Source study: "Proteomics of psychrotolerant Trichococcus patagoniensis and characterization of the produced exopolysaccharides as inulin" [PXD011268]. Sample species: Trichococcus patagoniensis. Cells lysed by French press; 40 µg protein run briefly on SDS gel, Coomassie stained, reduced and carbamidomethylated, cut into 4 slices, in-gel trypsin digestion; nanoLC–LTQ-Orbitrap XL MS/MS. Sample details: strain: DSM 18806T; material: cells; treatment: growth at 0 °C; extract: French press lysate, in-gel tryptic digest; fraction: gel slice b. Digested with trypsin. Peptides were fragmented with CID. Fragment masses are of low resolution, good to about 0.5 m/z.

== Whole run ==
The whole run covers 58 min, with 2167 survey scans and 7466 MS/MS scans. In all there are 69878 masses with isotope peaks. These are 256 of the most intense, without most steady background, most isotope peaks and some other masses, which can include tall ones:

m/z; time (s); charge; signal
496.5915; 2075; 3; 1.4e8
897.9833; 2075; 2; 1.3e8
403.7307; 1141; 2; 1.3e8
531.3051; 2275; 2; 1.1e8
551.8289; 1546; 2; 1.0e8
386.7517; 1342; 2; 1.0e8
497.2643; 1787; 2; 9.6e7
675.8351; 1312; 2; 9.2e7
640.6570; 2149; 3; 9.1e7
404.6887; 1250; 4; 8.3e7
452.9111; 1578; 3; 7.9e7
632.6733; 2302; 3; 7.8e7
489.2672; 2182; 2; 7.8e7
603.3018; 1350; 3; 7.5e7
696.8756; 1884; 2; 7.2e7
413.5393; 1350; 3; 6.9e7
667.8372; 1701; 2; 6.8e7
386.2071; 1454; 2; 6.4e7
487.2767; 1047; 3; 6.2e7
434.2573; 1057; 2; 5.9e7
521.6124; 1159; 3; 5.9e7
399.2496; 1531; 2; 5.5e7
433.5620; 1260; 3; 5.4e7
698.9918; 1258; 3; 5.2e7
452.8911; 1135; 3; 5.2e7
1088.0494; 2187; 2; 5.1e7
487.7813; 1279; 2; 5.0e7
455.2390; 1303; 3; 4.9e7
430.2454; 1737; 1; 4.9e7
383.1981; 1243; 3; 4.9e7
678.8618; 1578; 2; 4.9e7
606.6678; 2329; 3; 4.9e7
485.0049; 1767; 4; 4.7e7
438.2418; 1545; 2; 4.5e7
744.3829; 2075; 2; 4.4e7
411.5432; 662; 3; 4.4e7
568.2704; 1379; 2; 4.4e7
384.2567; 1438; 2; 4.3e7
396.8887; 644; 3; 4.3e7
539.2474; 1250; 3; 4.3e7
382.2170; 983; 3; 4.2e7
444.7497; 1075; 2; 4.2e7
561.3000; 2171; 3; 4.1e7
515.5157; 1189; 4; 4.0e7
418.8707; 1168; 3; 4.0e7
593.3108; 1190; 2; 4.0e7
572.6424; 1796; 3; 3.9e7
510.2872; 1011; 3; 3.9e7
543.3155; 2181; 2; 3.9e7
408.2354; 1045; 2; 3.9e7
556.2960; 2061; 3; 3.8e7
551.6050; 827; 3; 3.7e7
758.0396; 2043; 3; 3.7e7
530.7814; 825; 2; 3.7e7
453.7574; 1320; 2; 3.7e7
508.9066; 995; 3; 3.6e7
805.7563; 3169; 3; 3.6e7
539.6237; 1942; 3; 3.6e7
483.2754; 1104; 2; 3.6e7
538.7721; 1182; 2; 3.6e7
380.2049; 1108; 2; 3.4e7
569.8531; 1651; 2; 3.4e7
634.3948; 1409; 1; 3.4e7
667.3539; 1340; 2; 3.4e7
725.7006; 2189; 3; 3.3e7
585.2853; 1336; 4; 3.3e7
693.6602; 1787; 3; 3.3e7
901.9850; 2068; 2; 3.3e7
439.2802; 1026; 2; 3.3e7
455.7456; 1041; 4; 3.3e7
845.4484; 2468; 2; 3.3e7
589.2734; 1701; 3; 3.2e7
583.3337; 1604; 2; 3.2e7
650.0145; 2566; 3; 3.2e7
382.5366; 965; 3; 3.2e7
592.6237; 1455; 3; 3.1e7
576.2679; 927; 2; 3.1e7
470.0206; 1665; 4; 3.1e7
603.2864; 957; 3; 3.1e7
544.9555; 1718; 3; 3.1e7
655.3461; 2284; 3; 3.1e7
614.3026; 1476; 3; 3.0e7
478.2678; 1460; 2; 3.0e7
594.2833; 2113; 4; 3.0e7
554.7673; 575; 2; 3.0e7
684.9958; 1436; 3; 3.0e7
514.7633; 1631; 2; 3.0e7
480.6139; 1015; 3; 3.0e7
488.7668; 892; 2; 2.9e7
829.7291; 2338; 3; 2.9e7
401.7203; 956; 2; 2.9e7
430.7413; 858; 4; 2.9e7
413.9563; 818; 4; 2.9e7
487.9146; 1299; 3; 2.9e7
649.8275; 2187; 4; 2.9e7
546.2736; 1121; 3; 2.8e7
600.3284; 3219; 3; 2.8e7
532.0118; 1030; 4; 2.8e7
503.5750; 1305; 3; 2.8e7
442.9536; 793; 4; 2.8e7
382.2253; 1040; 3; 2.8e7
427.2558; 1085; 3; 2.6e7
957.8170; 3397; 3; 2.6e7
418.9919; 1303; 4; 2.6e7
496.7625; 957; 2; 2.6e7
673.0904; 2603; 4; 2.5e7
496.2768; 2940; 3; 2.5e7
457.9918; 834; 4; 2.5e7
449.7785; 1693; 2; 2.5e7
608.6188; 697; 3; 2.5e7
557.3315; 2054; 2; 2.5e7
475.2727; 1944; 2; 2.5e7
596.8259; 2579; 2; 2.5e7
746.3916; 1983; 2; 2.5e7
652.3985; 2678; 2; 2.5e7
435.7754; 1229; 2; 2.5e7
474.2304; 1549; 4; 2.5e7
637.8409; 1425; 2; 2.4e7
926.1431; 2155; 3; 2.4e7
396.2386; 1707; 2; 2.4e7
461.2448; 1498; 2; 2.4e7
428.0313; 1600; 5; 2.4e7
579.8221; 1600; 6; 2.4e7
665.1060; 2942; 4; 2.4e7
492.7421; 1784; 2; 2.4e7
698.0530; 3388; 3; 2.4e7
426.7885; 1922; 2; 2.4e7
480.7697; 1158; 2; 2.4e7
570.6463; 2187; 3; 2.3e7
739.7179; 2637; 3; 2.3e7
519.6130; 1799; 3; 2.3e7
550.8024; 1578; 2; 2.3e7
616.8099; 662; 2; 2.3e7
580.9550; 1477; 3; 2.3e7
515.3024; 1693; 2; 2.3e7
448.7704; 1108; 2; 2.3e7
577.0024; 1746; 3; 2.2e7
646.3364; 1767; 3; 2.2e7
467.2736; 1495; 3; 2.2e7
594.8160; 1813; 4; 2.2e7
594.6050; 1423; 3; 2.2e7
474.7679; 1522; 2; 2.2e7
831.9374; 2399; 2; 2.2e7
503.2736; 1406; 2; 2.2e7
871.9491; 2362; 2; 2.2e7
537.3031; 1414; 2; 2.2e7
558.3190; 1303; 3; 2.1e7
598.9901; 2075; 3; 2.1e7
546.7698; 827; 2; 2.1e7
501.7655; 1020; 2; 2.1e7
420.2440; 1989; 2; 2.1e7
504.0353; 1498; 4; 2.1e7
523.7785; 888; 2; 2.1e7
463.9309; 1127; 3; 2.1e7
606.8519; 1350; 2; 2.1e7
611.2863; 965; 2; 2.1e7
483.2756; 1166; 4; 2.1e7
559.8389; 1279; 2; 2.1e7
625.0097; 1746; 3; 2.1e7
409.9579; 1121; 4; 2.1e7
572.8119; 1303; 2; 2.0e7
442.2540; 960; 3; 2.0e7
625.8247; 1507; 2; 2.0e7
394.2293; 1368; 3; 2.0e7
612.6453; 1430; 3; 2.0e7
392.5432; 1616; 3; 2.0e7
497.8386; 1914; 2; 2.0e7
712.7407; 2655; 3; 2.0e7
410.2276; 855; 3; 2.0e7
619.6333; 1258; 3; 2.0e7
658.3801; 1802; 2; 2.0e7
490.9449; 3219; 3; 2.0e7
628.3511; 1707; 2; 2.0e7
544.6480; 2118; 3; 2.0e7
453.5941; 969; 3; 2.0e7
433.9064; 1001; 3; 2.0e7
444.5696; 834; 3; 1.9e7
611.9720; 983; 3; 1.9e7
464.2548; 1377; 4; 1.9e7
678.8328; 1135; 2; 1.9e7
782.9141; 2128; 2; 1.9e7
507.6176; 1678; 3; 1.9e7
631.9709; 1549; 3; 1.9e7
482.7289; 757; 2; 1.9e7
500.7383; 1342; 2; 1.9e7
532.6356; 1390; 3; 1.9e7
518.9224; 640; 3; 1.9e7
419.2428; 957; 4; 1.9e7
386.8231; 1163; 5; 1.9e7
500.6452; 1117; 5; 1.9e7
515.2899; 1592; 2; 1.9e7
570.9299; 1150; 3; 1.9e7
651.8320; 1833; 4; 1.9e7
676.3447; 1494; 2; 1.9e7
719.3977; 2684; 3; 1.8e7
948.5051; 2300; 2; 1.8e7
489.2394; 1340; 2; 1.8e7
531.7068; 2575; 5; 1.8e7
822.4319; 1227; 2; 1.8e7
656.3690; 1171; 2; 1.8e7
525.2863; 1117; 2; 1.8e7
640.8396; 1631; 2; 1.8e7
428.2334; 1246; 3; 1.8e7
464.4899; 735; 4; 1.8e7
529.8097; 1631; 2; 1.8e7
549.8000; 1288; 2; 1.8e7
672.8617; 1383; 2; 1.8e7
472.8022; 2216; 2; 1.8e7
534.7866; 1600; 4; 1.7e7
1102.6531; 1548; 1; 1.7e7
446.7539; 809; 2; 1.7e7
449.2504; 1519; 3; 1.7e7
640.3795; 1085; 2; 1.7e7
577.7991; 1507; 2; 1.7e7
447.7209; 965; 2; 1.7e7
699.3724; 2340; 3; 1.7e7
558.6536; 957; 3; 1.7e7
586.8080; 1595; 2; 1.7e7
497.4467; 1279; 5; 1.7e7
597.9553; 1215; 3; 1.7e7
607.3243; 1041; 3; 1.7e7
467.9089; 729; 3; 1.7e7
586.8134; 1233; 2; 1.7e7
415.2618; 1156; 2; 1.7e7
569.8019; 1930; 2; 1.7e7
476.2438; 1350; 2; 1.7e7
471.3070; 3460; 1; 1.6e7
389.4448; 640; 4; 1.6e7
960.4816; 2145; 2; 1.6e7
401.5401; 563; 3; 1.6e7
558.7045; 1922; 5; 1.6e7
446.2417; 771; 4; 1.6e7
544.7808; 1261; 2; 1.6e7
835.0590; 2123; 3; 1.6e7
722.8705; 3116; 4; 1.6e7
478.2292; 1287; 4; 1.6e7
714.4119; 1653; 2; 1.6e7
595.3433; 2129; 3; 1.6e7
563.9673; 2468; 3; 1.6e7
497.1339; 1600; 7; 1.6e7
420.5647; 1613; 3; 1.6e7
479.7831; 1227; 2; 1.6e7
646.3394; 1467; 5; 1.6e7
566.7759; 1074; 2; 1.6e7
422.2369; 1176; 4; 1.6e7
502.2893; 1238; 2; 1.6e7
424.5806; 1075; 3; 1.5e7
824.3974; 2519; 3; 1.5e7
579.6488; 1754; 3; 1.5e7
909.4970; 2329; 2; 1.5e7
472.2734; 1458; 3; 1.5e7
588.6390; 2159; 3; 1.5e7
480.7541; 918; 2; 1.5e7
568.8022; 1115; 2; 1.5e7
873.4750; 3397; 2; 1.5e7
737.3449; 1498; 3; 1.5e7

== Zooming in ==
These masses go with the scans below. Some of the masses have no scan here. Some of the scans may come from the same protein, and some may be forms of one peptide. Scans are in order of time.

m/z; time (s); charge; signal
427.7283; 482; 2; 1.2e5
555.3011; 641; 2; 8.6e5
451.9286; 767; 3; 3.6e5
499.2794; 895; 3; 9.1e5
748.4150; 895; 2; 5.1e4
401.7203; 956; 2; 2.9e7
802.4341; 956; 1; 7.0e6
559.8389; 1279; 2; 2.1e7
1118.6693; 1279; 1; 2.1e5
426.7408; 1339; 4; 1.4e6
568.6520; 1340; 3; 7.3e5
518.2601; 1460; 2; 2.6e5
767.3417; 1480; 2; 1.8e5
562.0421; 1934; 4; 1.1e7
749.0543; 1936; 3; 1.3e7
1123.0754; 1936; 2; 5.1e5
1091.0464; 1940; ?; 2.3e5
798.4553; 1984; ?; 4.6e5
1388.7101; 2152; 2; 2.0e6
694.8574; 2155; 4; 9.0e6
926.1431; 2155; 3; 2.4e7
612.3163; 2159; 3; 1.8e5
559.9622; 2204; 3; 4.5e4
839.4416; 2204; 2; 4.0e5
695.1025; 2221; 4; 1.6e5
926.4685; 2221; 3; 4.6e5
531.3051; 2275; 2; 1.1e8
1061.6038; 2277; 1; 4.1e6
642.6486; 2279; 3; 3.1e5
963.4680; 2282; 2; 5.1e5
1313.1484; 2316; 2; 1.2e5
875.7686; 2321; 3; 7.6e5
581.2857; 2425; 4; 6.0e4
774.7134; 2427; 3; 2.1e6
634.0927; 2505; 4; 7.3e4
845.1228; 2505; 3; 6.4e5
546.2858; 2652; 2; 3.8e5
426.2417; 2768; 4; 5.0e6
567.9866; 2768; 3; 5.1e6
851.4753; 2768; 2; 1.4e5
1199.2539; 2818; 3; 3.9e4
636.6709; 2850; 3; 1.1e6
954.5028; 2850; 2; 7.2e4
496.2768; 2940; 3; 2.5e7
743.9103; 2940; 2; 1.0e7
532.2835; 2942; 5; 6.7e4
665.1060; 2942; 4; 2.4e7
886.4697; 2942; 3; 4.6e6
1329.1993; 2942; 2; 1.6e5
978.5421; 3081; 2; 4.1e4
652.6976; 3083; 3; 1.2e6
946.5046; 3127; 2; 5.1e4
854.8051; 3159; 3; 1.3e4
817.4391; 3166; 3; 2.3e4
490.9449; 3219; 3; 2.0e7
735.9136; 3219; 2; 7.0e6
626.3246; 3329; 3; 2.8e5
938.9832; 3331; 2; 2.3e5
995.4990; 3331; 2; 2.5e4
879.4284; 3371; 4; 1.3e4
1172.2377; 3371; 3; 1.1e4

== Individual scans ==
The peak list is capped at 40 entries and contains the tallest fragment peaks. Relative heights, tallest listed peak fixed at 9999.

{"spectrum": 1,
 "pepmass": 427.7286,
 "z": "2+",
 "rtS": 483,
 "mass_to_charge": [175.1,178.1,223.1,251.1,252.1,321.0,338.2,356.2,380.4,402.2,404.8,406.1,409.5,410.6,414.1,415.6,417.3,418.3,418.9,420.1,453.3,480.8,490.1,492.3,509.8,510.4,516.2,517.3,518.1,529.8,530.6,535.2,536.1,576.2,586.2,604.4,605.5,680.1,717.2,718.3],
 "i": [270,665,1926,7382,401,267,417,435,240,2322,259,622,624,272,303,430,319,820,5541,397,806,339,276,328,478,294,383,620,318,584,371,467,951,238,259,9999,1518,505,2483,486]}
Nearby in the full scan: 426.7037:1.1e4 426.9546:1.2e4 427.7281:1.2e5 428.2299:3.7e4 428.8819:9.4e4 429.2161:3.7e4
Rank 1: HLSDVQR
How sure: secure, 99%
Source protein: Beta sliding clamp (C8U37_11353, A0A2T5IIJ4)
Fragment assignments: 175.1 (y1) | 402.2 (y3) | 517.3 (y4) | 604.4 (y5) | 717.2 (y6) | 251.1 (b2) | 338.2 (b3) | 453.3 (b4) | 223.1 (a2) | 418.9 (precursor-H2O++) | 605.5 (y5 M+1) | 718.3 (y6 M+1)

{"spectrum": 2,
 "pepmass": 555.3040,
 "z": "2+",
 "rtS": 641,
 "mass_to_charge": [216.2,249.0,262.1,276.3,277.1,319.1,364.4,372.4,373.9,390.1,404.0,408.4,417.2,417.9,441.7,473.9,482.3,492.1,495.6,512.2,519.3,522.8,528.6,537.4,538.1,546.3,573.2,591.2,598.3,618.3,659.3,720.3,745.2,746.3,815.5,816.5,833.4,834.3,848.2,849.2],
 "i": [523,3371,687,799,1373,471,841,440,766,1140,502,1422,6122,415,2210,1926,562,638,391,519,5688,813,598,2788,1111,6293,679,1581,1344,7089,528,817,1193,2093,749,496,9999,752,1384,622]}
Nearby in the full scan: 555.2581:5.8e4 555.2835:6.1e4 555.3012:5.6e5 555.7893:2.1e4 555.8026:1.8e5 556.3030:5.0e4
Rank 1: YPFRRQSR
How sure: secure, 99%
Source protein: Uncharacterized protein (C8U37_1029, A0A2T5IQ11)
Fragment assignments: 262.1 (y2) | 473.9 (y7++) | 720.3 (b5) | 848.2 (b6) | 390.1 (y3 or b3-H2O) | 849.2 (b6 M+1)

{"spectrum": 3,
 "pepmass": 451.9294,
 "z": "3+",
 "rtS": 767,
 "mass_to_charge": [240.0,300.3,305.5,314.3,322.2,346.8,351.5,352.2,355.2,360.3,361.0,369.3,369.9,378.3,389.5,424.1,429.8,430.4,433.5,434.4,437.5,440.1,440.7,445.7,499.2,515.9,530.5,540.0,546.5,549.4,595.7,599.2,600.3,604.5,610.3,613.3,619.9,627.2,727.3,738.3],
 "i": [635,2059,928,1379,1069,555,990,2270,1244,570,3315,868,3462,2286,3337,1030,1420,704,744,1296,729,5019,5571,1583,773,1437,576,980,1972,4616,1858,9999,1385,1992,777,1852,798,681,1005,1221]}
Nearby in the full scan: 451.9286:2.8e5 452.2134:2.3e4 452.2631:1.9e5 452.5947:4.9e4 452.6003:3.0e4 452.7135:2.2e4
Rank 1: KKPGSEQPLLEK
How sure: secure, 99%
Source protein: Two-component system response regulator YesN (C8U37_10411, A0A2T5ING3)
Fragment assignments: 389.5 (y3) | 599.2 (y5) | 300.3 (y5++) | 727.3 (y6) | 549.4 (y10++) | 613.3 (y11++) | 627.2 (b6) | 314.3 (b6++) | 378.3 (b7++) | 540.0 (b10++) | 240.0 (b2-NH3) | 610.3 (b6-NH3) | 369.3 (b7-H2O++) | 604.5 (b11++ or y11-H2O++) | 600.3 (y5 M+1)

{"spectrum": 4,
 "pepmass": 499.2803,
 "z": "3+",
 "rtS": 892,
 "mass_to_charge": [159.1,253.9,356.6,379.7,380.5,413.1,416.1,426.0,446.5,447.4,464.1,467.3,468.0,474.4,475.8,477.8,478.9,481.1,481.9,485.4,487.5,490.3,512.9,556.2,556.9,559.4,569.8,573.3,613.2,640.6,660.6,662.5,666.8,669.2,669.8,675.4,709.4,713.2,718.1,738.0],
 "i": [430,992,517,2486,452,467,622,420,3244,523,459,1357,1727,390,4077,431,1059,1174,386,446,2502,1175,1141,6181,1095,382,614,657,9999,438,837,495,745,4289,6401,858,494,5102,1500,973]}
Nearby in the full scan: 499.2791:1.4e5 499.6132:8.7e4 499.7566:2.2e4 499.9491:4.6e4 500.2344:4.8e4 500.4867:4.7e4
Rank 1: ASLLSHEGKNNVVK
How sure: secure, 99%
Source protein: Beta sliding clamp (C8U37_11353, A0A2T5IIJ4)
Fragment assignments: 573.3 (y5) | 379.7 (y7++) | 512.9 (y9++) | 556.2 (y10++) | 613.2 (y11++) | 669.8 (y12++) | 446.5 (y12+++) | 713.2 (y13++) | 475.8 (y13+++) | 159.1 (b2) | 675.4 (b13++) | 660.6 (y12-H2O++)

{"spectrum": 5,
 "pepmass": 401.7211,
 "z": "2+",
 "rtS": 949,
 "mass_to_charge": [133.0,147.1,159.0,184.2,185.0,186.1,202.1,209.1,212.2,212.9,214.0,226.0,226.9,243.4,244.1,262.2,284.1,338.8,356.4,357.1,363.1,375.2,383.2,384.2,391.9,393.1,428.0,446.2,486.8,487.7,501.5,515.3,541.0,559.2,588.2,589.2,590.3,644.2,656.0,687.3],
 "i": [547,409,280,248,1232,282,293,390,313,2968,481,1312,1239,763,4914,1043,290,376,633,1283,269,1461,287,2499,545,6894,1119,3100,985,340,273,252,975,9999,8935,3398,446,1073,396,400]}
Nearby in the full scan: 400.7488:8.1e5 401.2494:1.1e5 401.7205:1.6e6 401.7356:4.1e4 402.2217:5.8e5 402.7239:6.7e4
Rank 1: DQLAIDK
How sure: secure, 99%
Source protein: Enolase (eno, A0A2T5IN80)
Fragment assignments: 147.1 (y1) | 262.2 (y2) | 375.2 (y3) | 446.2 (y4) | 559.2 (y5) | 687.3 (y6) | 244.1 (b2) | 357.1 (b3) | 428.0 (b4) | 226.0 (b2-H2O) | 393.1 (precursor-H2O++)

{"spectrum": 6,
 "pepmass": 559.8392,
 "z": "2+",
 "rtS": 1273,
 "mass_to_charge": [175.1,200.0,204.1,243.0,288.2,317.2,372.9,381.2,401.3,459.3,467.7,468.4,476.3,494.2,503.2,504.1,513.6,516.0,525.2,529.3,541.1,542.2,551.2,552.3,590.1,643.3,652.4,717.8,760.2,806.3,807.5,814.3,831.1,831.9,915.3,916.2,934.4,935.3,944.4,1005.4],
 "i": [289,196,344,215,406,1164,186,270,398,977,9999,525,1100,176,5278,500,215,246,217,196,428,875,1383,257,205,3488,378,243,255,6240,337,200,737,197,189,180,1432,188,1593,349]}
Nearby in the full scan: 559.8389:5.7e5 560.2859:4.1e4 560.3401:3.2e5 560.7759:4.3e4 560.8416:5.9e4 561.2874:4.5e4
Rank 1: IAKYNQLLR
How sure: secure, 99%
Source protein: Enolase (eno, A0A2T5IN80)
Fragment assignments: 175.1 (y1) | 288.2 (y2) | 401.3 (y3) | 643.3 (y5) | 806.3 (y6) | 934.4 (y7) | 467.7 (y7++) | 1005.4 (y8) | 503.2 (y8++) | 476.3 (b4) | 590.1 (b5) | 944.4 (b8) | 459.3 (b4-NH3) | 814.3 (b7-NH3) | 807.5 (y6 M+1) | 935.3 (y7 M+1)

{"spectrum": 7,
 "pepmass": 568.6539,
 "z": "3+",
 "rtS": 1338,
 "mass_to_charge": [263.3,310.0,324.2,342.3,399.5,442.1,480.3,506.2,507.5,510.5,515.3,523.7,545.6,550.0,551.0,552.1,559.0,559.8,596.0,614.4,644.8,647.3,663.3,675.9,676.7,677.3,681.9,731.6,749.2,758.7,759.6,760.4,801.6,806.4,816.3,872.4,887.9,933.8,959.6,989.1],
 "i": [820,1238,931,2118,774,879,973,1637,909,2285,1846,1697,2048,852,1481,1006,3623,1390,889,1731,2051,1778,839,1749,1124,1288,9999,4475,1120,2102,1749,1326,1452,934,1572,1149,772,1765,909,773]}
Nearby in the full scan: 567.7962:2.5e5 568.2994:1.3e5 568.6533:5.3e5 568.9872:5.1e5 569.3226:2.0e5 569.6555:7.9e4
Rank 1: GGKVPAHIQAMVVPGSR
How sure: secure, 99%
Source protein: 3-isopropylmalate dehydratase large subunit (leuC, A0A2T5IAZ2)
Fragment assignments: 515.3 (y5) | 614.4 (y6) | 816.3 (y8) | 681.9 (y13++) | 731.6 (y14++) | 342.3 (b4) | 647.3 (b7) | 959.6 (b10) | 480.3 (b10++) | 644.8 (b13++) | 324.2 (b4-H2O or b7++)

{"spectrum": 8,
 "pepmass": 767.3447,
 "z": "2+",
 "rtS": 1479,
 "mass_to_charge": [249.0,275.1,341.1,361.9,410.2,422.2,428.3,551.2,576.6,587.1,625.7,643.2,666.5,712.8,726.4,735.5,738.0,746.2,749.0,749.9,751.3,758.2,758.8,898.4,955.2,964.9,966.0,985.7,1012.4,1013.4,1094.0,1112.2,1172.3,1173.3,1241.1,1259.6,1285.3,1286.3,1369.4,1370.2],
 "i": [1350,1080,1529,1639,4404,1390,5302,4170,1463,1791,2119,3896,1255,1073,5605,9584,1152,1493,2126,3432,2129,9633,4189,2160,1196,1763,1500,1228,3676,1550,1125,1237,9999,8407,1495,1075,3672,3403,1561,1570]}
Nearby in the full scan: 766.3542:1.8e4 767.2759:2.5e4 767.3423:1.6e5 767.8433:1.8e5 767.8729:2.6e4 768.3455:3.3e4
Rank 1: M[Oxidation]TIC[Carbamidomethyl]NM[Oxidation]SIEFGAK
How sure: secure, 99%
Source protein: 3-isopropylmalate dehydratase large subunit (leuC, A0A2T5IAZ2)
Fragment assignments: 275.1 (y3) | 422.2 (y4) | 551.2 (y5) | 751.3 (y7) | 898.4 (y8) | 1012.4 (y9) | 1172.3 (y10) | 587.1 (y10++) | 1285.3 (y11) | 643.2 (y11++) | 249.0 (b2) | 361.9 (b3) | 1112.2 (b9) | 1259.6 (b10) | 1369.4 (b12-H2O) | 758.2 (precursor-H2O++) | 1013.4 (y9 M+1) | 1173.3 (y10 M+1) | 1286.3 (y11 M+1)

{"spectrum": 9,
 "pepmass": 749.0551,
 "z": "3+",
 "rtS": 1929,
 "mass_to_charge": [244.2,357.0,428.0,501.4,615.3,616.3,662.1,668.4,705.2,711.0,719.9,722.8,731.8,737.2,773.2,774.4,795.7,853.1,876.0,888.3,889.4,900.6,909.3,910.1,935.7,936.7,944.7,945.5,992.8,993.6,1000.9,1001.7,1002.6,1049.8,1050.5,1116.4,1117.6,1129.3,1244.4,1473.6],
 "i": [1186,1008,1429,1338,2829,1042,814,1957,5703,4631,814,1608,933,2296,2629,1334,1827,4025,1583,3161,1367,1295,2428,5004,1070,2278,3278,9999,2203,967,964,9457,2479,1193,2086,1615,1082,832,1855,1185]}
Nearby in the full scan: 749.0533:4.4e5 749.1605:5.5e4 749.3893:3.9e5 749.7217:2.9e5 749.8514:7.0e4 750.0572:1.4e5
Rank 1: DQLAIDKTMIDLDGTPNKEK
How sure: secure, 99%
Source protein: Enolase (eno, A0A2T5IN80)
Fragment assignments: 773.2 (y7) | 888.3 (y8) | 501.4 (y9++) | 1116.4 (y10) | 731.8 (y13++) | 795.7 (y14++) | 853.1 (y15++) | 909.3 (y16++) | 944.7 (y17++) | 1001.7 (y18++) | 711.0 (y19+++) | 357.0 (b3) | 428.0 (b4) | 1129.3 (b10) | 1244.4 (b11) | 737.2 (b13++) | 1049.8 (b19++) | 615.3 (y5 or y11++) | 722.8 (y13-NH3++ or y13-H2O++) | 774.4 (y7 M+1) | 889.4 (y8 M+1) | 1117.6 (y10 M+1)

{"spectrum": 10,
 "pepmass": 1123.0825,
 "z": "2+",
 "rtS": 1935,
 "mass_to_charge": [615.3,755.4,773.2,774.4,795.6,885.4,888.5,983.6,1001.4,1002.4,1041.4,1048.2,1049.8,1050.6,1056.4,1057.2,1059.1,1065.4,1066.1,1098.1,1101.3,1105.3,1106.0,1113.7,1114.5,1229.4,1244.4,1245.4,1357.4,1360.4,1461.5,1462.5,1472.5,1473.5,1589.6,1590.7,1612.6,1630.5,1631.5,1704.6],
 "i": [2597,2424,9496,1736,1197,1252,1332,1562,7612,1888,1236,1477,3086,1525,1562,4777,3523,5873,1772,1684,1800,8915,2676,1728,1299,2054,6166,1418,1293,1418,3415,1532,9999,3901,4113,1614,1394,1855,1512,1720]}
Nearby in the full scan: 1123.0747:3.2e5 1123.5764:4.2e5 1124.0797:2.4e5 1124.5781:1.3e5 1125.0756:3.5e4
Same neutral mass as scan 9, in a different charge state and at about the same time. The peaks in common include that scan's b11, b19++, y7 and y14++.
Rank 1: DQLAIDKTMIDLDGTPNKEK
How sure: secure, 99%
Source protein: Enolase (eno, A0A2T5IN80)
Fragment assignments: 773.2 (y7) | 1001.4 (y9) | 1229.4 (y11) | 1360.4 (y12) | 1461.5 (y13) | 1589.6 (y14) | 795.6 (y14++) | 1704.6 (y15) | 1065.4 (y19++) | 885.4 (b8) | 1244.4 (b11) | 1357.4 (b12) | 1472.5 (b13) | 1630.5 (b15) | 1049.8 (b19++) | 1056.4 (y19-H2O++) | 1612.6 (b15-H2O) | 615.3 (y5 or y11++) | 1113.7 (precursor-H2O++) | 774.4 (y7 M+1) | 1002.4 (y9 M+1) | 1245.4 (b11 M+1) | 1462.5 (y13 M+1) | 1473.5 (b13 M+1) | 1590.7 (y14 M+1) | 1631.5 (b15 M+1)

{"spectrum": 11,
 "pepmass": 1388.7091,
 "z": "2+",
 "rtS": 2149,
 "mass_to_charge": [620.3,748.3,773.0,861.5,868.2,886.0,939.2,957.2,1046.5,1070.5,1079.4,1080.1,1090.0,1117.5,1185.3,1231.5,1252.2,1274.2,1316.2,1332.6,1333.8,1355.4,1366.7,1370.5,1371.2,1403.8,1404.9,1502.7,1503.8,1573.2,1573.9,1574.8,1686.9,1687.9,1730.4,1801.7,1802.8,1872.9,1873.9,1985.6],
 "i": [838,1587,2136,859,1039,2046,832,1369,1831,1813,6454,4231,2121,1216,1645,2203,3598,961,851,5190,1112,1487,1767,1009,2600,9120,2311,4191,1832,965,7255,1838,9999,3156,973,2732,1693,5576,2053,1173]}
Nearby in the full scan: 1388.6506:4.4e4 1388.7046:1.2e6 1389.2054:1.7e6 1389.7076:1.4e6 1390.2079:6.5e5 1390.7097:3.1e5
Rank 1: SGETEDATIADIAVATNAGQIKTGSLSR
How sure: secure, 99%
Source protein: Enolase (eno, A0A2T5IN80)
Fragment assignments: 620.3 (y6) | 748.3 (y7) | 861.5 (y8) | 1046.5 (y10) | 1117.5 (y11) | 1231.5 (y12) | 1332.6 (y13) | 1403.8 (y14) | 1502.7 (y15) | 1573.9 (y16) | 1686.9 (y17) | 1872.9 (y19) | 1080.1 (y22++) | 1252.2 (y25++) | 773.0 (b8-H2O) | 957.2 (b10-H2O) | 1185.3 (b12-H2O) | 1333.8 (y13 M+1) | 1404.9 (y14 M+1) | 1503.8 (y15 M+1) | 1574.8 (y16 M+1) | 1687.9 (y17 M+1) | 1873.9 (y19 M+1)

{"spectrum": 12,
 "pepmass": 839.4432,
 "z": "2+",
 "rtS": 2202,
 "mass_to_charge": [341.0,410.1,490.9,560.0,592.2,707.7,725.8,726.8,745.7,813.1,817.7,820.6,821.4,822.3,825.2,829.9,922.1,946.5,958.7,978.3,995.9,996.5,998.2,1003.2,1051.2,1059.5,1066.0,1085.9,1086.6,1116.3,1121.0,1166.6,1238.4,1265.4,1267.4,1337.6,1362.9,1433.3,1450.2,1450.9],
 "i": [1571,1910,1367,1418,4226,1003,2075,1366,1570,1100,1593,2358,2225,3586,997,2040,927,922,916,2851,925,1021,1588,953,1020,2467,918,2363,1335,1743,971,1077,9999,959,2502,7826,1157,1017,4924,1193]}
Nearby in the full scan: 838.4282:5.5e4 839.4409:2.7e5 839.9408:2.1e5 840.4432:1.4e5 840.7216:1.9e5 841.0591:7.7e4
Rank 1: VQIVGDDLFVTNTEK
How sure: probable, 90%
Source protein: Enolase (eno, A0A2T5IN80)
Fragment assignments: 592.2 (y5) | 1238.4 (y11) | 1337.6 (y12) | 1450.9 (y13) | 725.8 (y13++) | 341.0 (b3) | 1086.6 (b10) | 822.3 (b8-H2O)

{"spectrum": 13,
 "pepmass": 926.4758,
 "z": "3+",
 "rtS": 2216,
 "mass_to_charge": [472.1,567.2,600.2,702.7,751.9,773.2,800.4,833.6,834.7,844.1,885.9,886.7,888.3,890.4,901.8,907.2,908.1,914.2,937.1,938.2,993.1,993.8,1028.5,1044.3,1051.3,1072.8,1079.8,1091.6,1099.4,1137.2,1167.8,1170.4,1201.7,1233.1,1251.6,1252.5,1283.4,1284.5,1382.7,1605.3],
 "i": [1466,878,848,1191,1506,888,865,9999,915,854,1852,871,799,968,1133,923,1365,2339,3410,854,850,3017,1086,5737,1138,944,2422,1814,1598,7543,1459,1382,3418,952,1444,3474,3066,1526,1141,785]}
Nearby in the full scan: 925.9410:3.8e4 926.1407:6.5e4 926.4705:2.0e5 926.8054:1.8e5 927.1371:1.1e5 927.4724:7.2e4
Rank 1: SGETEDATIADIAVATNAGQIKTGSLSR isolated at M+1
How sure: probable, 90%
Source protein: Enolase (eno, A0A2T5IN80)
Fragment assignments: 702.7 (y14++) | 751.9 (y15++) | 844.1 (y17++) | 901.8 (y18++) | 937.1 (y19++) | 993.8 (y20++) | 1044.3 (y21++) | 1079.8 (y22++) | 1137.2 (y23++) | 1252.5 (y25++) | 1028.5 (y10-H2O) | 773.2 (b8-H2O or b16++) | 1201.7 (y24++ or b25++)

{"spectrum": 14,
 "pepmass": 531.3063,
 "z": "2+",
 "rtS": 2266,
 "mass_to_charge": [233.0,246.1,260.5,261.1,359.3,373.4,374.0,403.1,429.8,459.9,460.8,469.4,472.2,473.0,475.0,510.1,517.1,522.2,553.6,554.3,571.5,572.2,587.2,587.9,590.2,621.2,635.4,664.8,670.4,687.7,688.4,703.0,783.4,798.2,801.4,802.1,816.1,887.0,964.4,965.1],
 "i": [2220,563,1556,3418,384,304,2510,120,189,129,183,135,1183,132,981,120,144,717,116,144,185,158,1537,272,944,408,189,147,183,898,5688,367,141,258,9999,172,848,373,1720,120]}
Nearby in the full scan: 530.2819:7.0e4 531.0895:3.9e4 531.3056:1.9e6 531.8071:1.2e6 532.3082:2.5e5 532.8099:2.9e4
Rank 1: PYITDILAR
How sure: secure, 99%
Source protein: Enolase (eno, A0A2T5IN80)
Fragment assignments: 246.1 (y2) | 359.3 (y3) | 472.2 (y4) | 587.2 (y5) | 688.4 (y6) | 801.4 (y7) | 964.4 (y8) | 261.1 (b2) | 374.0 (b3) | 475.0 (b4) | 590.2 (b5) | 816.1 (b7) | 798.2 (b7-H2O) | 233.0 (a2) | 522.2 (precursor-H2O++)

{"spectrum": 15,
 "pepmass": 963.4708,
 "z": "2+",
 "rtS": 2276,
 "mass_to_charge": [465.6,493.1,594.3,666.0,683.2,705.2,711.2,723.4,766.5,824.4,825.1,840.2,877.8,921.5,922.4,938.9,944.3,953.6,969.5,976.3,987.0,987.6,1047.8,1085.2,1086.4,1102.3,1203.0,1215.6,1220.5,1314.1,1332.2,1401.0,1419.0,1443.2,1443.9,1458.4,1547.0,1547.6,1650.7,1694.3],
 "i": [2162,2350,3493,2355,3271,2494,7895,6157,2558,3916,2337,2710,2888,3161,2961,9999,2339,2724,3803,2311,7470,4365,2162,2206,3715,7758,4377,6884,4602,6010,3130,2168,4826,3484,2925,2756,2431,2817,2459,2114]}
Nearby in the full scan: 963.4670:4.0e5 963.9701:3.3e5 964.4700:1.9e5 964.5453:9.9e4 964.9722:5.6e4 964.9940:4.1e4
Rank 1: GNPTIEVEVYTESGAFGR
How sure: secure, 99%
Source protein: Enolase (eno, A0A2T5IN80)
Fragment assignments: 594.3 (y6) | 723.4 (y7) | 824.4 (y8) | 987.6 (y9) | 1086.4 (y10) | 1215.6 (y11) | 877.8 (y16++) | 711.2 (b7) | 840.2 (b8) | 1102.3 (b10) | 1547.6 (b15) | 705.2 (y7-H2O)

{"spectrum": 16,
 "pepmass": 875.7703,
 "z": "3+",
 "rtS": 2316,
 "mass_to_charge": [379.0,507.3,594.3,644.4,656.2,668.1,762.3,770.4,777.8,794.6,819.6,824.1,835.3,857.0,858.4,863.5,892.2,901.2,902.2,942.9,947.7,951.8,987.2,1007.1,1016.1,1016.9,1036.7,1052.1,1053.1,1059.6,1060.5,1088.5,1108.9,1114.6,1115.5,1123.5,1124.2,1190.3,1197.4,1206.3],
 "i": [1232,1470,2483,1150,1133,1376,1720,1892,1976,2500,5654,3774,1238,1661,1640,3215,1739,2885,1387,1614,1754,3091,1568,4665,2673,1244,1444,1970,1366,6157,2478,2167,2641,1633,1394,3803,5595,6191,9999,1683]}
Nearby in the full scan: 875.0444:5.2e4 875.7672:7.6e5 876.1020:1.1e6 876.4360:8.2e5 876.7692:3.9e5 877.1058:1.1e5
Rank 1: EVLDSRGNPTIEVEVYTESGAFGR
How sure: probable, 90%
Source protein: Enolase (eno, A0A2T5IN80)
Fragment assignments: 507.3 (y5) | 594.3 (y6) | 824.1 (y8) | 656.2 (b12++) | 951.8 (b17++) | 1088.5 (b20++) | 1124.2 (b21++) | 1197.4 (b22++) | 379.0 (y3 or b7++)

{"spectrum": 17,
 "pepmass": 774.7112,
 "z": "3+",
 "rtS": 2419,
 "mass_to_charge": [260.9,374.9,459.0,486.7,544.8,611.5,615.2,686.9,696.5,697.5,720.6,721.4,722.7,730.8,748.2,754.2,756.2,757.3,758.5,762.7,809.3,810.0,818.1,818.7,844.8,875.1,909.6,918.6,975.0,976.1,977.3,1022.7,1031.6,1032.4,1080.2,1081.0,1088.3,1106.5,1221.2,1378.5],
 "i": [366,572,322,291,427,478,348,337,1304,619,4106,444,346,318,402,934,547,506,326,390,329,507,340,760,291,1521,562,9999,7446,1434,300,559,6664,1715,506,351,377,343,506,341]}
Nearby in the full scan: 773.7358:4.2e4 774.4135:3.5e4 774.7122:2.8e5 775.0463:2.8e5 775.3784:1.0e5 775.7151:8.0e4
Rank 1: YPIISIEDGLDENDWEGTKK
How sure: secure, 99%
Source protein: Enolase (eno, A0A2T5IN80)
Fragment assignments: 374.9 (y6++) | 1106.5 (y9) | 611.5 (y10++) | 696.5 (y12++) | 754.2 (y13++) | 875.1 (y15++) | 918.6 (y16++) | 975.0 (y17++) | 1031.6 (y18++) | 720.6 (y19+++)

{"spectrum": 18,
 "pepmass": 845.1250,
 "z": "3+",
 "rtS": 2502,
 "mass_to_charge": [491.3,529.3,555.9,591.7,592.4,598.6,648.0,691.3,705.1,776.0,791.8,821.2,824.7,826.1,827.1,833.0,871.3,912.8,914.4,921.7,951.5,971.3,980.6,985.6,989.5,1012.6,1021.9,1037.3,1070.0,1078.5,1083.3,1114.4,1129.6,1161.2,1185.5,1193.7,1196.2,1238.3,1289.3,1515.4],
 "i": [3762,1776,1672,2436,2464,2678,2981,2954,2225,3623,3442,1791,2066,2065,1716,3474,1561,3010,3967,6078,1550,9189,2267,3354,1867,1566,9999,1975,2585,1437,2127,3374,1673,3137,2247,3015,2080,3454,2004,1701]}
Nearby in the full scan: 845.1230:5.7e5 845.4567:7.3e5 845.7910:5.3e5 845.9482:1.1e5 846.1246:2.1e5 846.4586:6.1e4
Rank 1: LTEVLGDKVQIVGDDLFVTNTEK
How sure: secure, 99%
Source protein: Enolase (eno, A0A2T5IN80)
Fragment assignments: 491.3 (y4) | 592.4 (y5) | 691.3 (y6) | 951.5 (y8) | 989.5 (y18++) | 1083.3 (b10) | 598.6 (b11++) | 791.8 (b15++) | 921.7 (b17++) | 971.3 (b18++) | 1021.9 (b19++) | 1129.6 (b21++) | 821.2 (y7-NH3) | 980.6 (y18-H2O++) | 1070.0 (b20-H2O++) | 1185.5 (b22-H2O++ or b22-NH3++)

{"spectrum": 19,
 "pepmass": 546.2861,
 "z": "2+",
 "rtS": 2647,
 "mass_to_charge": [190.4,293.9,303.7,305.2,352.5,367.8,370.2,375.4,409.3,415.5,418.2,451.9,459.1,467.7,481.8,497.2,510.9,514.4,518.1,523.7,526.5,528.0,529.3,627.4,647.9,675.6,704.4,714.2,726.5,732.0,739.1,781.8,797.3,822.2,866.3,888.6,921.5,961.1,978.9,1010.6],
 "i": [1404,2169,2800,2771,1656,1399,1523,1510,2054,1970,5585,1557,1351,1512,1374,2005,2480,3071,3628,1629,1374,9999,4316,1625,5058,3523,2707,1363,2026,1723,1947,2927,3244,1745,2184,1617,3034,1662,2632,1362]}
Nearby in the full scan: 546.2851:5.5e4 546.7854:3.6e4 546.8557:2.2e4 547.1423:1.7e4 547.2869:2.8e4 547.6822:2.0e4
Rank 1: unidentified

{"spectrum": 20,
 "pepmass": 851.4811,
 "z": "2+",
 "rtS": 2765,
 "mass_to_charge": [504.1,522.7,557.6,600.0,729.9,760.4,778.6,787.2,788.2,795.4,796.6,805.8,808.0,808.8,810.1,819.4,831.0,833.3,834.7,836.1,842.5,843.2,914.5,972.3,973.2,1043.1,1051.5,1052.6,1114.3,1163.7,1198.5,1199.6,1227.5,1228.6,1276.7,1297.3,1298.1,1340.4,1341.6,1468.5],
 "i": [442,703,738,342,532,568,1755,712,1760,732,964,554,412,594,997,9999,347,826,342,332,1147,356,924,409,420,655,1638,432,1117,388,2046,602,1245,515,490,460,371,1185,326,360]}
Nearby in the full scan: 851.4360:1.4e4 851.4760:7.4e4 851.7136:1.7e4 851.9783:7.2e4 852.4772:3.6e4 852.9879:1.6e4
Rank 1: M[Oxidation]GAEVFHALAAILKSK
How sure: secure, 99%
Source protein: Enolase (eno, A0A2T5IN80)
Fragment assignments: 914.5 (y9) | 1051.5 (y10) | 1198.5 (y11) | 600.0 (y11++) | 504.1 (b5) | 788.2 (b7) | 972.3 (b9) | 1114.3 (b11) | 1227.5 (b12) | 1340.4 (b13) | 1468.5 (b14) | 842.5 (precursor-H2O++) | 1052.6 (y10 M+1) | 1199.6 (y11 M+1) | 1228.6 (b12 M+1)

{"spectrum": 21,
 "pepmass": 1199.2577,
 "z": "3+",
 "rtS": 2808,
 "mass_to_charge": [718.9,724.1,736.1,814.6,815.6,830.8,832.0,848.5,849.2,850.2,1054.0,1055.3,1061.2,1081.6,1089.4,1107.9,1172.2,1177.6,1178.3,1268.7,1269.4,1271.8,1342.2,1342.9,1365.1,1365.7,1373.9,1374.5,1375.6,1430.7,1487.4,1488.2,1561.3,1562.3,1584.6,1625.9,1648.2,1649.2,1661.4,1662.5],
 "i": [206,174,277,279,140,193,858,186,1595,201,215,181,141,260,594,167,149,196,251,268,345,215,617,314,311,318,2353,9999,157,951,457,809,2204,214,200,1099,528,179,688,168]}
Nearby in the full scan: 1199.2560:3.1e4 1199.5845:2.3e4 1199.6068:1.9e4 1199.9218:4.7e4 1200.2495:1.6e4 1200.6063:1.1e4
Rank 1: NC[Carbamidomethyl]AEFNIPLMDIGTANQGIVHM[Oxidation]VGPELGATQPGK
How sure: uncertain, 55%
Could also be: NC[Carbamidomethyl]AEFNIPLM[Oxidation]DIGTANQGIVHMVGPELGATQPGK (outside chance, 30%)
The peaks do not settle the modification site.
Source protein: 3-isopropylmalate dehydratase large subunit (leuC, A0A2T5IAZ2)
Fragment assignments (top candidate): 1089.4 (y22++) | 1269.4 (y25++) | 1374.5 (y27++) | 1430.7 (y28++) | 1488.2 (y29++) | 1561.3 (y30++) | 1625.9 (y31++) | 1661.4 (y32++) | 736.1 (b6) | 849.2 (b7) | 1271.8 (b23++) | 1648.2 (b31++) | 1365.1 (y27-H2O++) | 850.2 (b7 M+1)

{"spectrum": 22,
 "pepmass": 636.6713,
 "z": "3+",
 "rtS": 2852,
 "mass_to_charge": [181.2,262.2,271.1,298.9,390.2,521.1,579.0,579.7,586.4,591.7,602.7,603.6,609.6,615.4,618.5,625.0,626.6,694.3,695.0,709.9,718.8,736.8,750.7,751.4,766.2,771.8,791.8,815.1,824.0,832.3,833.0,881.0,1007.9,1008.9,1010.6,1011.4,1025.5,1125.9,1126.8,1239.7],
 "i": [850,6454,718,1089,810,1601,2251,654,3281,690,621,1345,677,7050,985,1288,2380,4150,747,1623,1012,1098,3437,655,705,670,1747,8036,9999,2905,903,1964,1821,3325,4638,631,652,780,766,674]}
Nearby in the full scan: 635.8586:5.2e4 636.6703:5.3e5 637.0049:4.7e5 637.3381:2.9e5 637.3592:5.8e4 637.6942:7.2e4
Rank 1: M[Oxidation]PYITDILAREVLDSR
How sure: secure, 99%
Source protein: Enolase (eno, A0A2T5IN80)
Fragment assignments: 262.2 (y2) | 586.4 (y10++) | 694.3 (y12++) | 750.7 (y13++) | 881.0 (y15++) | 709.9 (b12++) | 824.0 (b14++) | 390.2 (b3-H2O) | 815.1 (b14-H2O++) | 521.1 (y9-H2O++ or b4) | 832.3 (y14++ or b7-H2O)

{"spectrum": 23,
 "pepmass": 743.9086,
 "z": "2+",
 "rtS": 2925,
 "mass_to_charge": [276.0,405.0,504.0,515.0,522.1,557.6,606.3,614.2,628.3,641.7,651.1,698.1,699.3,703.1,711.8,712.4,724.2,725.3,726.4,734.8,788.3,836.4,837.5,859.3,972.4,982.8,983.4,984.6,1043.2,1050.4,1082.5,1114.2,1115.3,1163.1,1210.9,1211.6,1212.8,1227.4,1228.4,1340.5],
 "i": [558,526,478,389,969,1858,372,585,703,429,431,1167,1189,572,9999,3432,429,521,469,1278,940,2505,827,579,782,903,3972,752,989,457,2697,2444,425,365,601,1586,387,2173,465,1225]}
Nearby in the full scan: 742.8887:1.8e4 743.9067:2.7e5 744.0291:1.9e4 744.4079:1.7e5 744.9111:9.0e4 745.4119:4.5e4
Compared with scan 20, this peptide measures about 215.14 Da lighter. The peaks in common include that scan's b5, b7, b9, b11, b12 and b13. Moved by the same mass: scan 20's y9 to 699.3 (y7 here), y10 to 836.4 (y8 here), y11 to 983.4 (y9 here).
Rank 1: M[Oxidation]GAEVFHALAAILK
How sure: secure, 99%
Source protein: Enolase (eno, A0A2T5IN80)
Fragment assignments: 515.0 (y5) | 628.3 (y6) | 699.3 (y7) | 836.4 (y8) | 983.4 (y9) | 1082.5 (y10) | 1211.6 (y11) | 606.3 (y11++) | 641.7 (y12++) | 276.0 (b3) | 405.0 (b4) | 504.0 (b5) | 651.1 (b6) | 788.3 (b7) | 859.3 (b8) | 972.4 (b9) | 1043.2 (b10) | 522.1 (b10++) | 1114.2 (b11) | 557.6 (b11++) | 1227.4 (b12) | 614.2 (b12++) | 1340.5 (b13) | 734.8 (precursor-H2O++) | 837.5 (y8 M+1) | 984.6 (y9 M+1) | 1115.3 (b11 M+1) | 1212.8 (y11 M+1) | 1228.4 (b12 M+1)

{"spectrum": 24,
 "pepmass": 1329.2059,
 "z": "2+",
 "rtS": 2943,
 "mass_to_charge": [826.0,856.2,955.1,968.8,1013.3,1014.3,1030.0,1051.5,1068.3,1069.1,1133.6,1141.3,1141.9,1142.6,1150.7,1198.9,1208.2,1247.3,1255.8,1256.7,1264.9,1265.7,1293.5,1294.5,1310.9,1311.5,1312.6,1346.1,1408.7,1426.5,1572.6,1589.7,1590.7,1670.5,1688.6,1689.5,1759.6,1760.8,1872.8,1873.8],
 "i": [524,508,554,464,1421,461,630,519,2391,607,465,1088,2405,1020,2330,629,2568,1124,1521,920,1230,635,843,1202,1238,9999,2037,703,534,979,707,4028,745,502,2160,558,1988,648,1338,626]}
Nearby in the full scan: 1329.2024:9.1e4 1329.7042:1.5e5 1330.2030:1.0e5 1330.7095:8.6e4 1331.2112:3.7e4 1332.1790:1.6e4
Rank 1: IEDQLGELAVYDGLKSFYNLKNK
How sure: secure, 99%
Source protein: Enolase (eno, A0A2T5IN80)
Fragment assignments: 1013.3 (y8) | 1141.3 (y9) | 1311.5 (y11) | 1426.5 (y12) | 1589.7 (y13) | 1688.6 (y14) | 1759.6 (y15) | 1872.8 (y16) | 1030.0 (y18++) | 1150.7 (y20++) | 1208.2 (y21++) | 1068.3 (b10) | 1293.5 (y11-H2O) | 1294.5 (y11-NH3) | 1408.7 (y12-H2O) | 1572.6 (y13-NH3) | 1670.5 (y14-H2O) | 1051.5 (b10-NH3) | 1014.3 (y8 M+1) | 1312.6 (y11 M+1) | 1590.7 (y13 M+1) | 1689.5 (y14 M+1) | 1873.8 (y16 M+1)

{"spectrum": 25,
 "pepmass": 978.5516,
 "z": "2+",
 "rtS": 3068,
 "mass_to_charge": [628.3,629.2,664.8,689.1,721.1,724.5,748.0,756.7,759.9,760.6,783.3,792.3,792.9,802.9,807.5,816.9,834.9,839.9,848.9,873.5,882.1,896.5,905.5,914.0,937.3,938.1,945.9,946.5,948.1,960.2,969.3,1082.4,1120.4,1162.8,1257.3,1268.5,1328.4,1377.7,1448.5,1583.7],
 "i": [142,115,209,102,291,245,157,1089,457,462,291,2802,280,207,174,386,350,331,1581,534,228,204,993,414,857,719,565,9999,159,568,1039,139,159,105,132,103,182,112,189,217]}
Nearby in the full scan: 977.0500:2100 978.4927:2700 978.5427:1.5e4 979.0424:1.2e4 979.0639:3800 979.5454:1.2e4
Relative to scan 23, the neutral mass is about 469.29 Da heavier. Shifted by that mass, divided by the ion's charge: scan 23's b11 to 1583.7 (b15 here), b11++ to 792.3 (b15++ here), b12++ to 848.9 (b16++ here).
Rank 1: EALRM[Oxidation]GAEVFHALAAILK
How sure: secure, 99%
Source protein: Enolase (eno, A0A2T5IN80)
Fragment assignments: 914.0 (y17++) | 664.8 (b12++) | 1583.7 (b15) | 792.3 (b15++) | 848.9 (b16++) | 905.5 (b17++ or y17-H2O++) | 969.3 (precursor-H2O++)

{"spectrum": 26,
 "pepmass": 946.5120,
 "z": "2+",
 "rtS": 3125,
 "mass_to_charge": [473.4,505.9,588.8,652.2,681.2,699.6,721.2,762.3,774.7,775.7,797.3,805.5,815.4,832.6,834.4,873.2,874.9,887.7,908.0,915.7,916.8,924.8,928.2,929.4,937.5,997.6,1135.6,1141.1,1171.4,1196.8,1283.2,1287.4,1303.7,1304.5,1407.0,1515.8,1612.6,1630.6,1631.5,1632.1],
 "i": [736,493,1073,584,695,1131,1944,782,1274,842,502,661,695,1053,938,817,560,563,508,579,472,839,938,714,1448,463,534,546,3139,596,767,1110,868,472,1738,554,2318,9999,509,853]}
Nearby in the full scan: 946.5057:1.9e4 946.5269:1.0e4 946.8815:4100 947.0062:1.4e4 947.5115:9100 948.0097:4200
Rank 1: MPYITDILAREVLDSR
How sure: secure, 99%
Source protein: Enolase (eno, A0A2T5IN80)
Fragment assignments: 1171.4 (y10) | 832.6 (y14++) | 721.2 (b6) | 834.4 (b7) | 1303.7 (b11) | 1515.8 (b13) | 1630.6 (b14) | 1612.6 (b14-H2O) | 937.5 (precursor-H2O++) | 1304.5 (b11 M+1) | 1631.5 (b14 M+1)

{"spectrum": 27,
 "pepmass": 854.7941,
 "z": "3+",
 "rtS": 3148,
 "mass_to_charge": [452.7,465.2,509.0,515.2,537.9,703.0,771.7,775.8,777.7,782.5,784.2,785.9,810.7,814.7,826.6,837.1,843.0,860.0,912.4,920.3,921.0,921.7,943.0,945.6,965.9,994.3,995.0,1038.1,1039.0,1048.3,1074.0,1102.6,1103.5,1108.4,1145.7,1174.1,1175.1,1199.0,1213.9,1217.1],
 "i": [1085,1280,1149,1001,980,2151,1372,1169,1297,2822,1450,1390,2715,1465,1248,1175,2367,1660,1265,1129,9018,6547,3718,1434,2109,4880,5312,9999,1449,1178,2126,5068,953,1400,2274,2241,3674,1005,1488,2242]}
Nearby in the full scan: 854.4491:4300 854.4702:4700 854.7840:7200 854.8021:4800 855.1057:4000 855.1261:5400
Rank 1: unassigned

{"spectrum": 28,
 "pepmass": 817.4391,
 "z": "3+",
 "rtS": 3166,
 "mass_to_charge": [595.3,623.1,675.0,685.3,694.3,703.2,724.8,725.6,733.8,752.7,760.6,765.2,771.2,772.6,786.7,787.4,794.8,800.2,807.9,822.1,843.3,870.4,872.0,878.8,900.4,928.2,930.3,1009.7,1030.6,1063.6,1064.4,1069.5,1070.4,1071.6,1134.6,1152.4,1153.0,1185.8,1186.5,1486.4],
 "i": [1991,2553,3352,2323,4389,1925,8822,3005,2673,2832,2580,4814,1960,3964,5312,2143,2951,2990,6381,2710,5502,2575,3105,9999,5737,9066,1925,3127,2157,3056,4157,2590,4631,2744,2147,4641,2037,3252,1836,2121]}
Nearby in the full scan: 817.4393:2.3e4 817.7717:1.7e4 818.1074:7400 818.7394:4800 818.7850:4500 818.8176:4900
Rank 1: YNQLLRIEDQLGELAVYDGLK
How sure: probable, 90%
Source protein: Enolase (eno, A0A2T5IN80)
Fragment assignments: 595.3 (y5) | 694.3 (y6) | 765.2 (y7) | 1064.4 (y10) | 1030.6 (b8) | 786.7 (b13++) | 843.3 (b14++) | 878.8 (b15++) | 928.2 (b16++) | 1009.7 (b17++) | 1152.4 (b20++) | 771.2 (b6-NH3) | 685.3 (b11-NH3++ or b11-H2O++) | 870.4 (b15-NH3++ or b15-H2O++)

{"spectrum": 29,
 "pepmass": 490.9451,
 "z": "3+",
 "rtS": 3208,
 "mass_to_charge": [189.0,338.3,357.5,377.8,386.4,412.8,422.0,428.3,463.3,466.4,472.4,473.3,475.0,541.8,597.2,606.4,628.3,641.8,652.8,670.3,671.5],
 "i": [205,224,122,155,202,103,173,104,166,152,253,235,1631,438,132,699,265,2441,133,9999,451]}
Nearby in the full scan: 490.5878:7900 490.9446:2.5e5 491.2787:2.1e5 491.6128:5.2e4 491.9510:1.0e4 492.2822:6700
Rank 1: MGAEVFHALAAILK
How sure: probable, 90%
Source protein: Enolase (eno, A0A2T5IN80)
Fragment assignments: 628.3 (y6) | 541.8 (y10++) | 641.8 (y12++) | 670.3 (y13++) | 189.0 (b2)

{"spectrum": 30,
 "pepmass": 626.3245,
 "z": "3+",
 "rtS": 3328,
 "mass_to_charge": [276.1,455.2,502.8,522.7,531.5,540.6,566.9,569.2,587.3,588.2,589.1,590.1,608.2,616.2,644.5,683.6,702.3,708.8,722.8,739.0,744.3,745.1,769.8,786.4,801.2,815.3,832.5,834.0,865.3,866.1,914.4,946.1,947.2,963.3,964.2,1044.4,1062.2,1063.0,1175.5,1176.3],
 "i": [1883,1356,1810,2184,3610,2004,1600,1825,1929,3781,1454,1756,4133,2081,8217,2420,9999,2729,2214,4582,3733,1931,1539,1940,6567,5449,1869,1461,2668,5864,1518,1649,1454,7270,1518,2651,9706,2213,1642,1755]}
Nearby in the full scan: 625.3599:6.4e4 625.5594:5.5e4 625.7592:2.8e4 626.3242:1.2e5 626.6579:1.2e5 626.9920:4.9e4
Rank 1: LGSNEEGFEVIIEAIEK
How sure: probable, 90%
Source protein: Enolase (eno, A0A2T5IN80)
Fragment assignments: 276.1 (y2) | 702.3 (y6) | 815.3 (y7) | 914.4 (y8) | 963.3 (b9) | 1062.2 (b10) | 531.5 (b10++) | 1175.5 (b11) | 588.2 (b11++) | 644.5 (b12++) | 801.2 (b15++) | 866.1 (b16++) | 1044.4 (b10-H2O) | 522.7 (b10-H2O++ or y9++) | 964.2 (b9 M+1) | 1063.0 (b10 M+1)

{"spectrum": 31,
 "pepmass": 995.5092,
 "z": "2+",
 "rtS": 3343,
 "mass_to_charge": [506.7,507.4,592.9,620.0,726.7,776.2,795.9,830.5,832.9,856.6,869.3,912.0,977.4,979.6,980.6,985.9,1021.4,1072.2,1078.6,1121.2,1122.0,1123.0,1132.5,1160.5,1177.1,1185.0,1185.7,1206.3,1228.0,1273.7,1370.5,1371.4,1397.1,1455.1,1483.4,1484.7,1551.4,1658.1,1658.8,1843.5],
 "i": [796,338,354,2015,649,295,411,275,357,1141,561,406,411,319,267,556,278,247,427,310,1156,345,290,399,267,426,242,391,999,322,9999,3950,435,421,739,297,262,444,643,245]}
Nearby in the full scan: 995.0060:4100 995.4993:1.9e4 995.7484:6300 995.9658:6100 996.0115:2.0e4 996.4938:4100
Rank 1: DYLDIPLYQYLGGFNAK
How sure: secure, 99%
Source protein: Enolase (eno, A0A2T5IN80)
Fragment assignments: 592.9 (y6) | 869.3 (y8) | 1160.5 (y10) | 1273.7 (y11) | 1370.5 (y12) | 856.6 (y15++) | 620.0 (b5) | 830.5 (b7) | 1121.2 (b9) | 1658.8 (b14) | 1843.5 (b16) | 1371.4 (y12 M+1)

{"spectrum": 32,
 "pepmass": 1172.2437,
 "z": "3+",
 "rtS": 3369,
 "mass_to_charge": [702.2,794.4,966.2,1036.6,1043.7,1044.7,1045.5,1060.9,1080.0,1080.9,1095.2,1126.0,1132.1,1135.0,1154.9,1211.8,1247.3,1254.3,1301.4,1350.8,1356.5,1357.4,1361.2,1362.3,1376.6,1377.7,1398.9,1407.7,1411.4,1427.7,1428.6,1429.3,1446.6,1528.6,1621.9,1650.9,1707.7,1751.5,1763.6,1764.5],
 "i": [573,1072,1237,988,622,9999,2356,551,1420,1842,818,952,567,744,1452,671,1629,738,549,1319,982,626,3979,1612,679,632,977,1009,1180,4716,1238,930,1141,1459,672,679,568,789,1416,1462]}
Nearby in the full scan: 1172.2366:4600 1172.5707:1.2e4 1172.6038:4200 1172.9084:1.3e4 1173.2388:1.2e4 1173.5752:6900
Rank 1: SKGYSTAVGDEGGFAPNLGSNEEGFEVIIEAIEK
How sure: probable, 90%
Source protein: Enolase (eno, A0A2T5IN80)
Fragment assignments: 702.2 (y6) | 1247.3 (y11) | 1376.6 (y12) | 1763.6 (y16) | 1044.7 (y19++) | 1080.0 (y20++) | 1361.2 (y26++) | 1446.6 (y28++) | 1621.9 (y31++) | 794.4 (b8) | 966.2 (b10) | 1095.2 (b11) | 1356.5 (b14) | 1427.7 (b15) | 1751.5 (b18) | 1301.4 (b26++) | 1350.8 (b27++) | 1528.6 (b30++) | 1060.9 (b22-H2O++) | 1126.0 (b23-NH3++ or b23-H2O++) | 1357.4 (b14 M+1) | 1377.7 (y12 M+1) | 1428.6 (b15 M+1) | 1764.5 (y16 M+1)

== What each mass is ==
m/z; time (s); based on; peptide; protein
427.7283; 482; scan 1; HLSDVQR; Beta sliding clamp (A0A2T5IIJ4)
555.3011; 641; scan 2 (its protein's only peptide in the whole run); YPFRRQSR; Uncharacterized protein (A0A2T5IQ11) (rests on one peptide)
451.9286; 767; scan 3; KKPGSEQPLLEK; Two-component system response regulator YesN (A0A2T5ING3)
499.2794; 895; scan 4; ASLLSHEGKNNVVK; Beta sliding clamp (A0A2T5IIJ4)
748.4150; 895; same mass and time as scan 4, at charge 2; ASLLSHEGKNNVVK; Beta sliding clamp (A0A2T5IIJ4)
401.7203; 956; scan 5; DQLAIDK; eno
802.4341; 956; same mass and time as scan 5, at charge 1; DQLAIDK; eno
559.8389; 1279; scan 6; IAKYNQLLR; eno
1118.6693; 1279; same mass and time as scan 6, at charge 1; IAKYNQLLR; eno
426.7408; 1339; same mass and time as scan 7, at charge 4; GGKVPAHIQAMVVPGSR; leuC
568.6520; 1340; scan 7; GGKVPAHIQAMVVPGSR; leuC
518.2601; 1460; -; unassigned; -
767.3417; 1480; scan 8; M[Oxidation]TIC[Carbamidomethyl]NM[Oxidation]SIEFGAK; leuC
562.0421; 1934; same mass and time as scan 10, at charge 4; DQLAIDKTMIDLDGTPNKEK; eno
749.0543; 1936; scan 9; DQLAIDKTMIDLDGTPNKEK; eno
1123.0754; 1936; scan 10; DQLAIDKTMIDLDGTPNKEK; eno
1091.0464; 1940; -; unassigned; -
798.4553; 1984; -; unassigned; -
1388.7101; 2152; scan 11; SGETEDATIADIAVATNAGQIKTGSLSR; eno
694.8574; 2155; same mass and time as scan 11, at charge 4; SGETEDATIADIAVATNAGQIKTGSLSR; eno
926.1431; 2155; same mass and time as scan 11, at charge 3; SGETEDATIADIAVATNAGQIKTGSLSR; eno
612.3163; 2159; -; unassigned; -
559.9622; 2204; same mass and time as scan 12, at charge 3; VQIVGDDLFVTNTEK; eno
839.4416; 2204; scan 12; VQIVGDDLFVTNTEK; eno
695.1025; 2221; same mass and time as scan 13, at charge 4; SGETEDATIADIAVATNAGQIKTGSLSR isolated at M+1; eno
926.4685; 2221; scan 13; SGETEDATIADIAVATNAGQIKTGSLSR isolated at M+1; eno
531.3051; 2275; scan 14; PYITDILAR; eno
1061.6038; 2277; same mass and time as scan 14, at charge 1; PYITDILAR; eno
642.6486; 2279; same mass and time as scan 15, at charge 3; GNPTIEVEVYTESGAFGR; eno
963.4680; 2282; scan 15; GNPTIEVEVYTESGAFGR; eno
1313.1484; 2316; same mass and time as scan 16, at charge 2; EVLDSRGNPTIEVEVYTESGAFGR; eno
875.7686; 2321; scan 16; EVLDSRGNPTIEVEVYTESGAFGR; eno
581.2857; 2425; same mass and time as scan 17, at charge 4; YPIISIEDGLDENDWEGTKK; eno
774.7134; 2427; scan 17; YPIISIEDGLDENDWEGTKK; eno
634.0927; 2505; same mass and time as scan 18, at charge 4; LTEVLGDKVQIVGDDLFVTNTEK; eno
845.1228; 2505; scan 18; LTEVLGDKVQIVGDDLFVTNTEK; eno
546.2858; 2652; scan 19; unassigned; -
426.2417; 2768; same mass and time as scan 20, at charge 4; M[Oxidation]GAEVFHALAAILKSK; eno
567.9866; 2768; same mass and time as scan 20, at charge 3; M[Oxidation]GAEVFHALAAILKSK; eno
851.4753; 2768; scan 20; M[Oxidation]GAEVFHALAAILKSK; eno
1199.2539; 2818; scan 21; NC[Carbamidomethyl]AEFNIPLMDIGTANQGIVHM[Oxidation]VGPELGATQPGK (site uncertain); leuC
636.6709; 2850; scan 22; M[Oxidation]PYITDILAREVLDSR; eno
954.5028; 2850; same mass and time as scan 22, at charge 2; M[Oxidation]PYITDILAREVLDSR; eno
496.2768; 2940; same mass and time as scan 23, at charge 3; M[Oxidation]GAEVFHALAAILK; eno
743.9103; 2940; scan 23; M[Oxidation]GAEVFHALAAILK; eno
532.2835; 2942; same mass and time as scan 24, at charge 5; IEDQLGELAVYDGLKSFYNLKNK; eno
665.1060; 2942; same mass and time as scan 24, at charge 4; IEDQLGELAVYDGLKSFYNLKNK; eno
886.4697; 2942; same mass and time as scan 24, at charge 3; IEDQLGELAVYDGLKSFYNLKNK; eno
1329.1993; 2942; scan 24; IEDQLGELAVYDGLKSFYNLKNK; eno
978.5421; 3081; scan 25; EALRM[Oxidation]GAEVFHALAAILK; eno
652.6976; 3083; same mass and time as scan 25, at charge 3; EALRM[Oxidation]GAEVFHALAAILK; eno
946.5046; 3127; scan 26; MPYITDILAREVLDSR; eno
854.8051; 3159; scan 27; unassigned; -
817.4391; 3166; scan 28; YNQLLRIEDQLGELAVYDGLK; eno
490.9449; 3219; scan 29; MGAEVFHALAAILK; eno
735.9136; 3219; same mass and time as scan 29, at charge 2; MGAEVFHALAAILK; eno
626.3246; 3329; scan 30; LGSNEEGFEVIIEAIEK; eno
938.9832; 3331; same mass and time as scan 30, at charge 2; LGSNEEGFEVIIEAIEK; eno
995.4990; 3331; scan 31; DYLDIPLYQYLGGFNAK; eno
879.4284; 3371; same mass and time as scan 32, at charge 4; SKGYSTAVGDEGGFAPNLGSNEEGFEVIIEAIEK; eno
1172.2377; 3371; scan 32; SKGYSTAVGDEGGFAPNLGSNEEGFEVIIEAIEK; eno

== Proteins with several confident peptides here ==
- Scans 1 and 4: 2 peptides of Beta sliding clamp (C8U37_11353, A0A2T5IIJ4). These scans cover residues 13-19 and 279-292 of its 383 residues.
- Scans 5, 6, 9, 10, 11, 12, 13, 14, 15, 16, 17, 18, 20, 22, 23, 24, 25, 26, 28, 29, 30, 31 and 32: 19 peptides of Enolase (eno, A0A2T5IN80). These scans cover residues 1-34, 86-105, 124-140, 177-228, 282-324, 370-397 and 401-432 of its 432 residues.
- Scans 7, 8 and 21: 3 peptides of 3-isopropylmalate dehydratase large subunit (leuC, A0A2T5IAZ2). These scans cover residues 88-121, 216-228 and 354-370 of its 462 residues.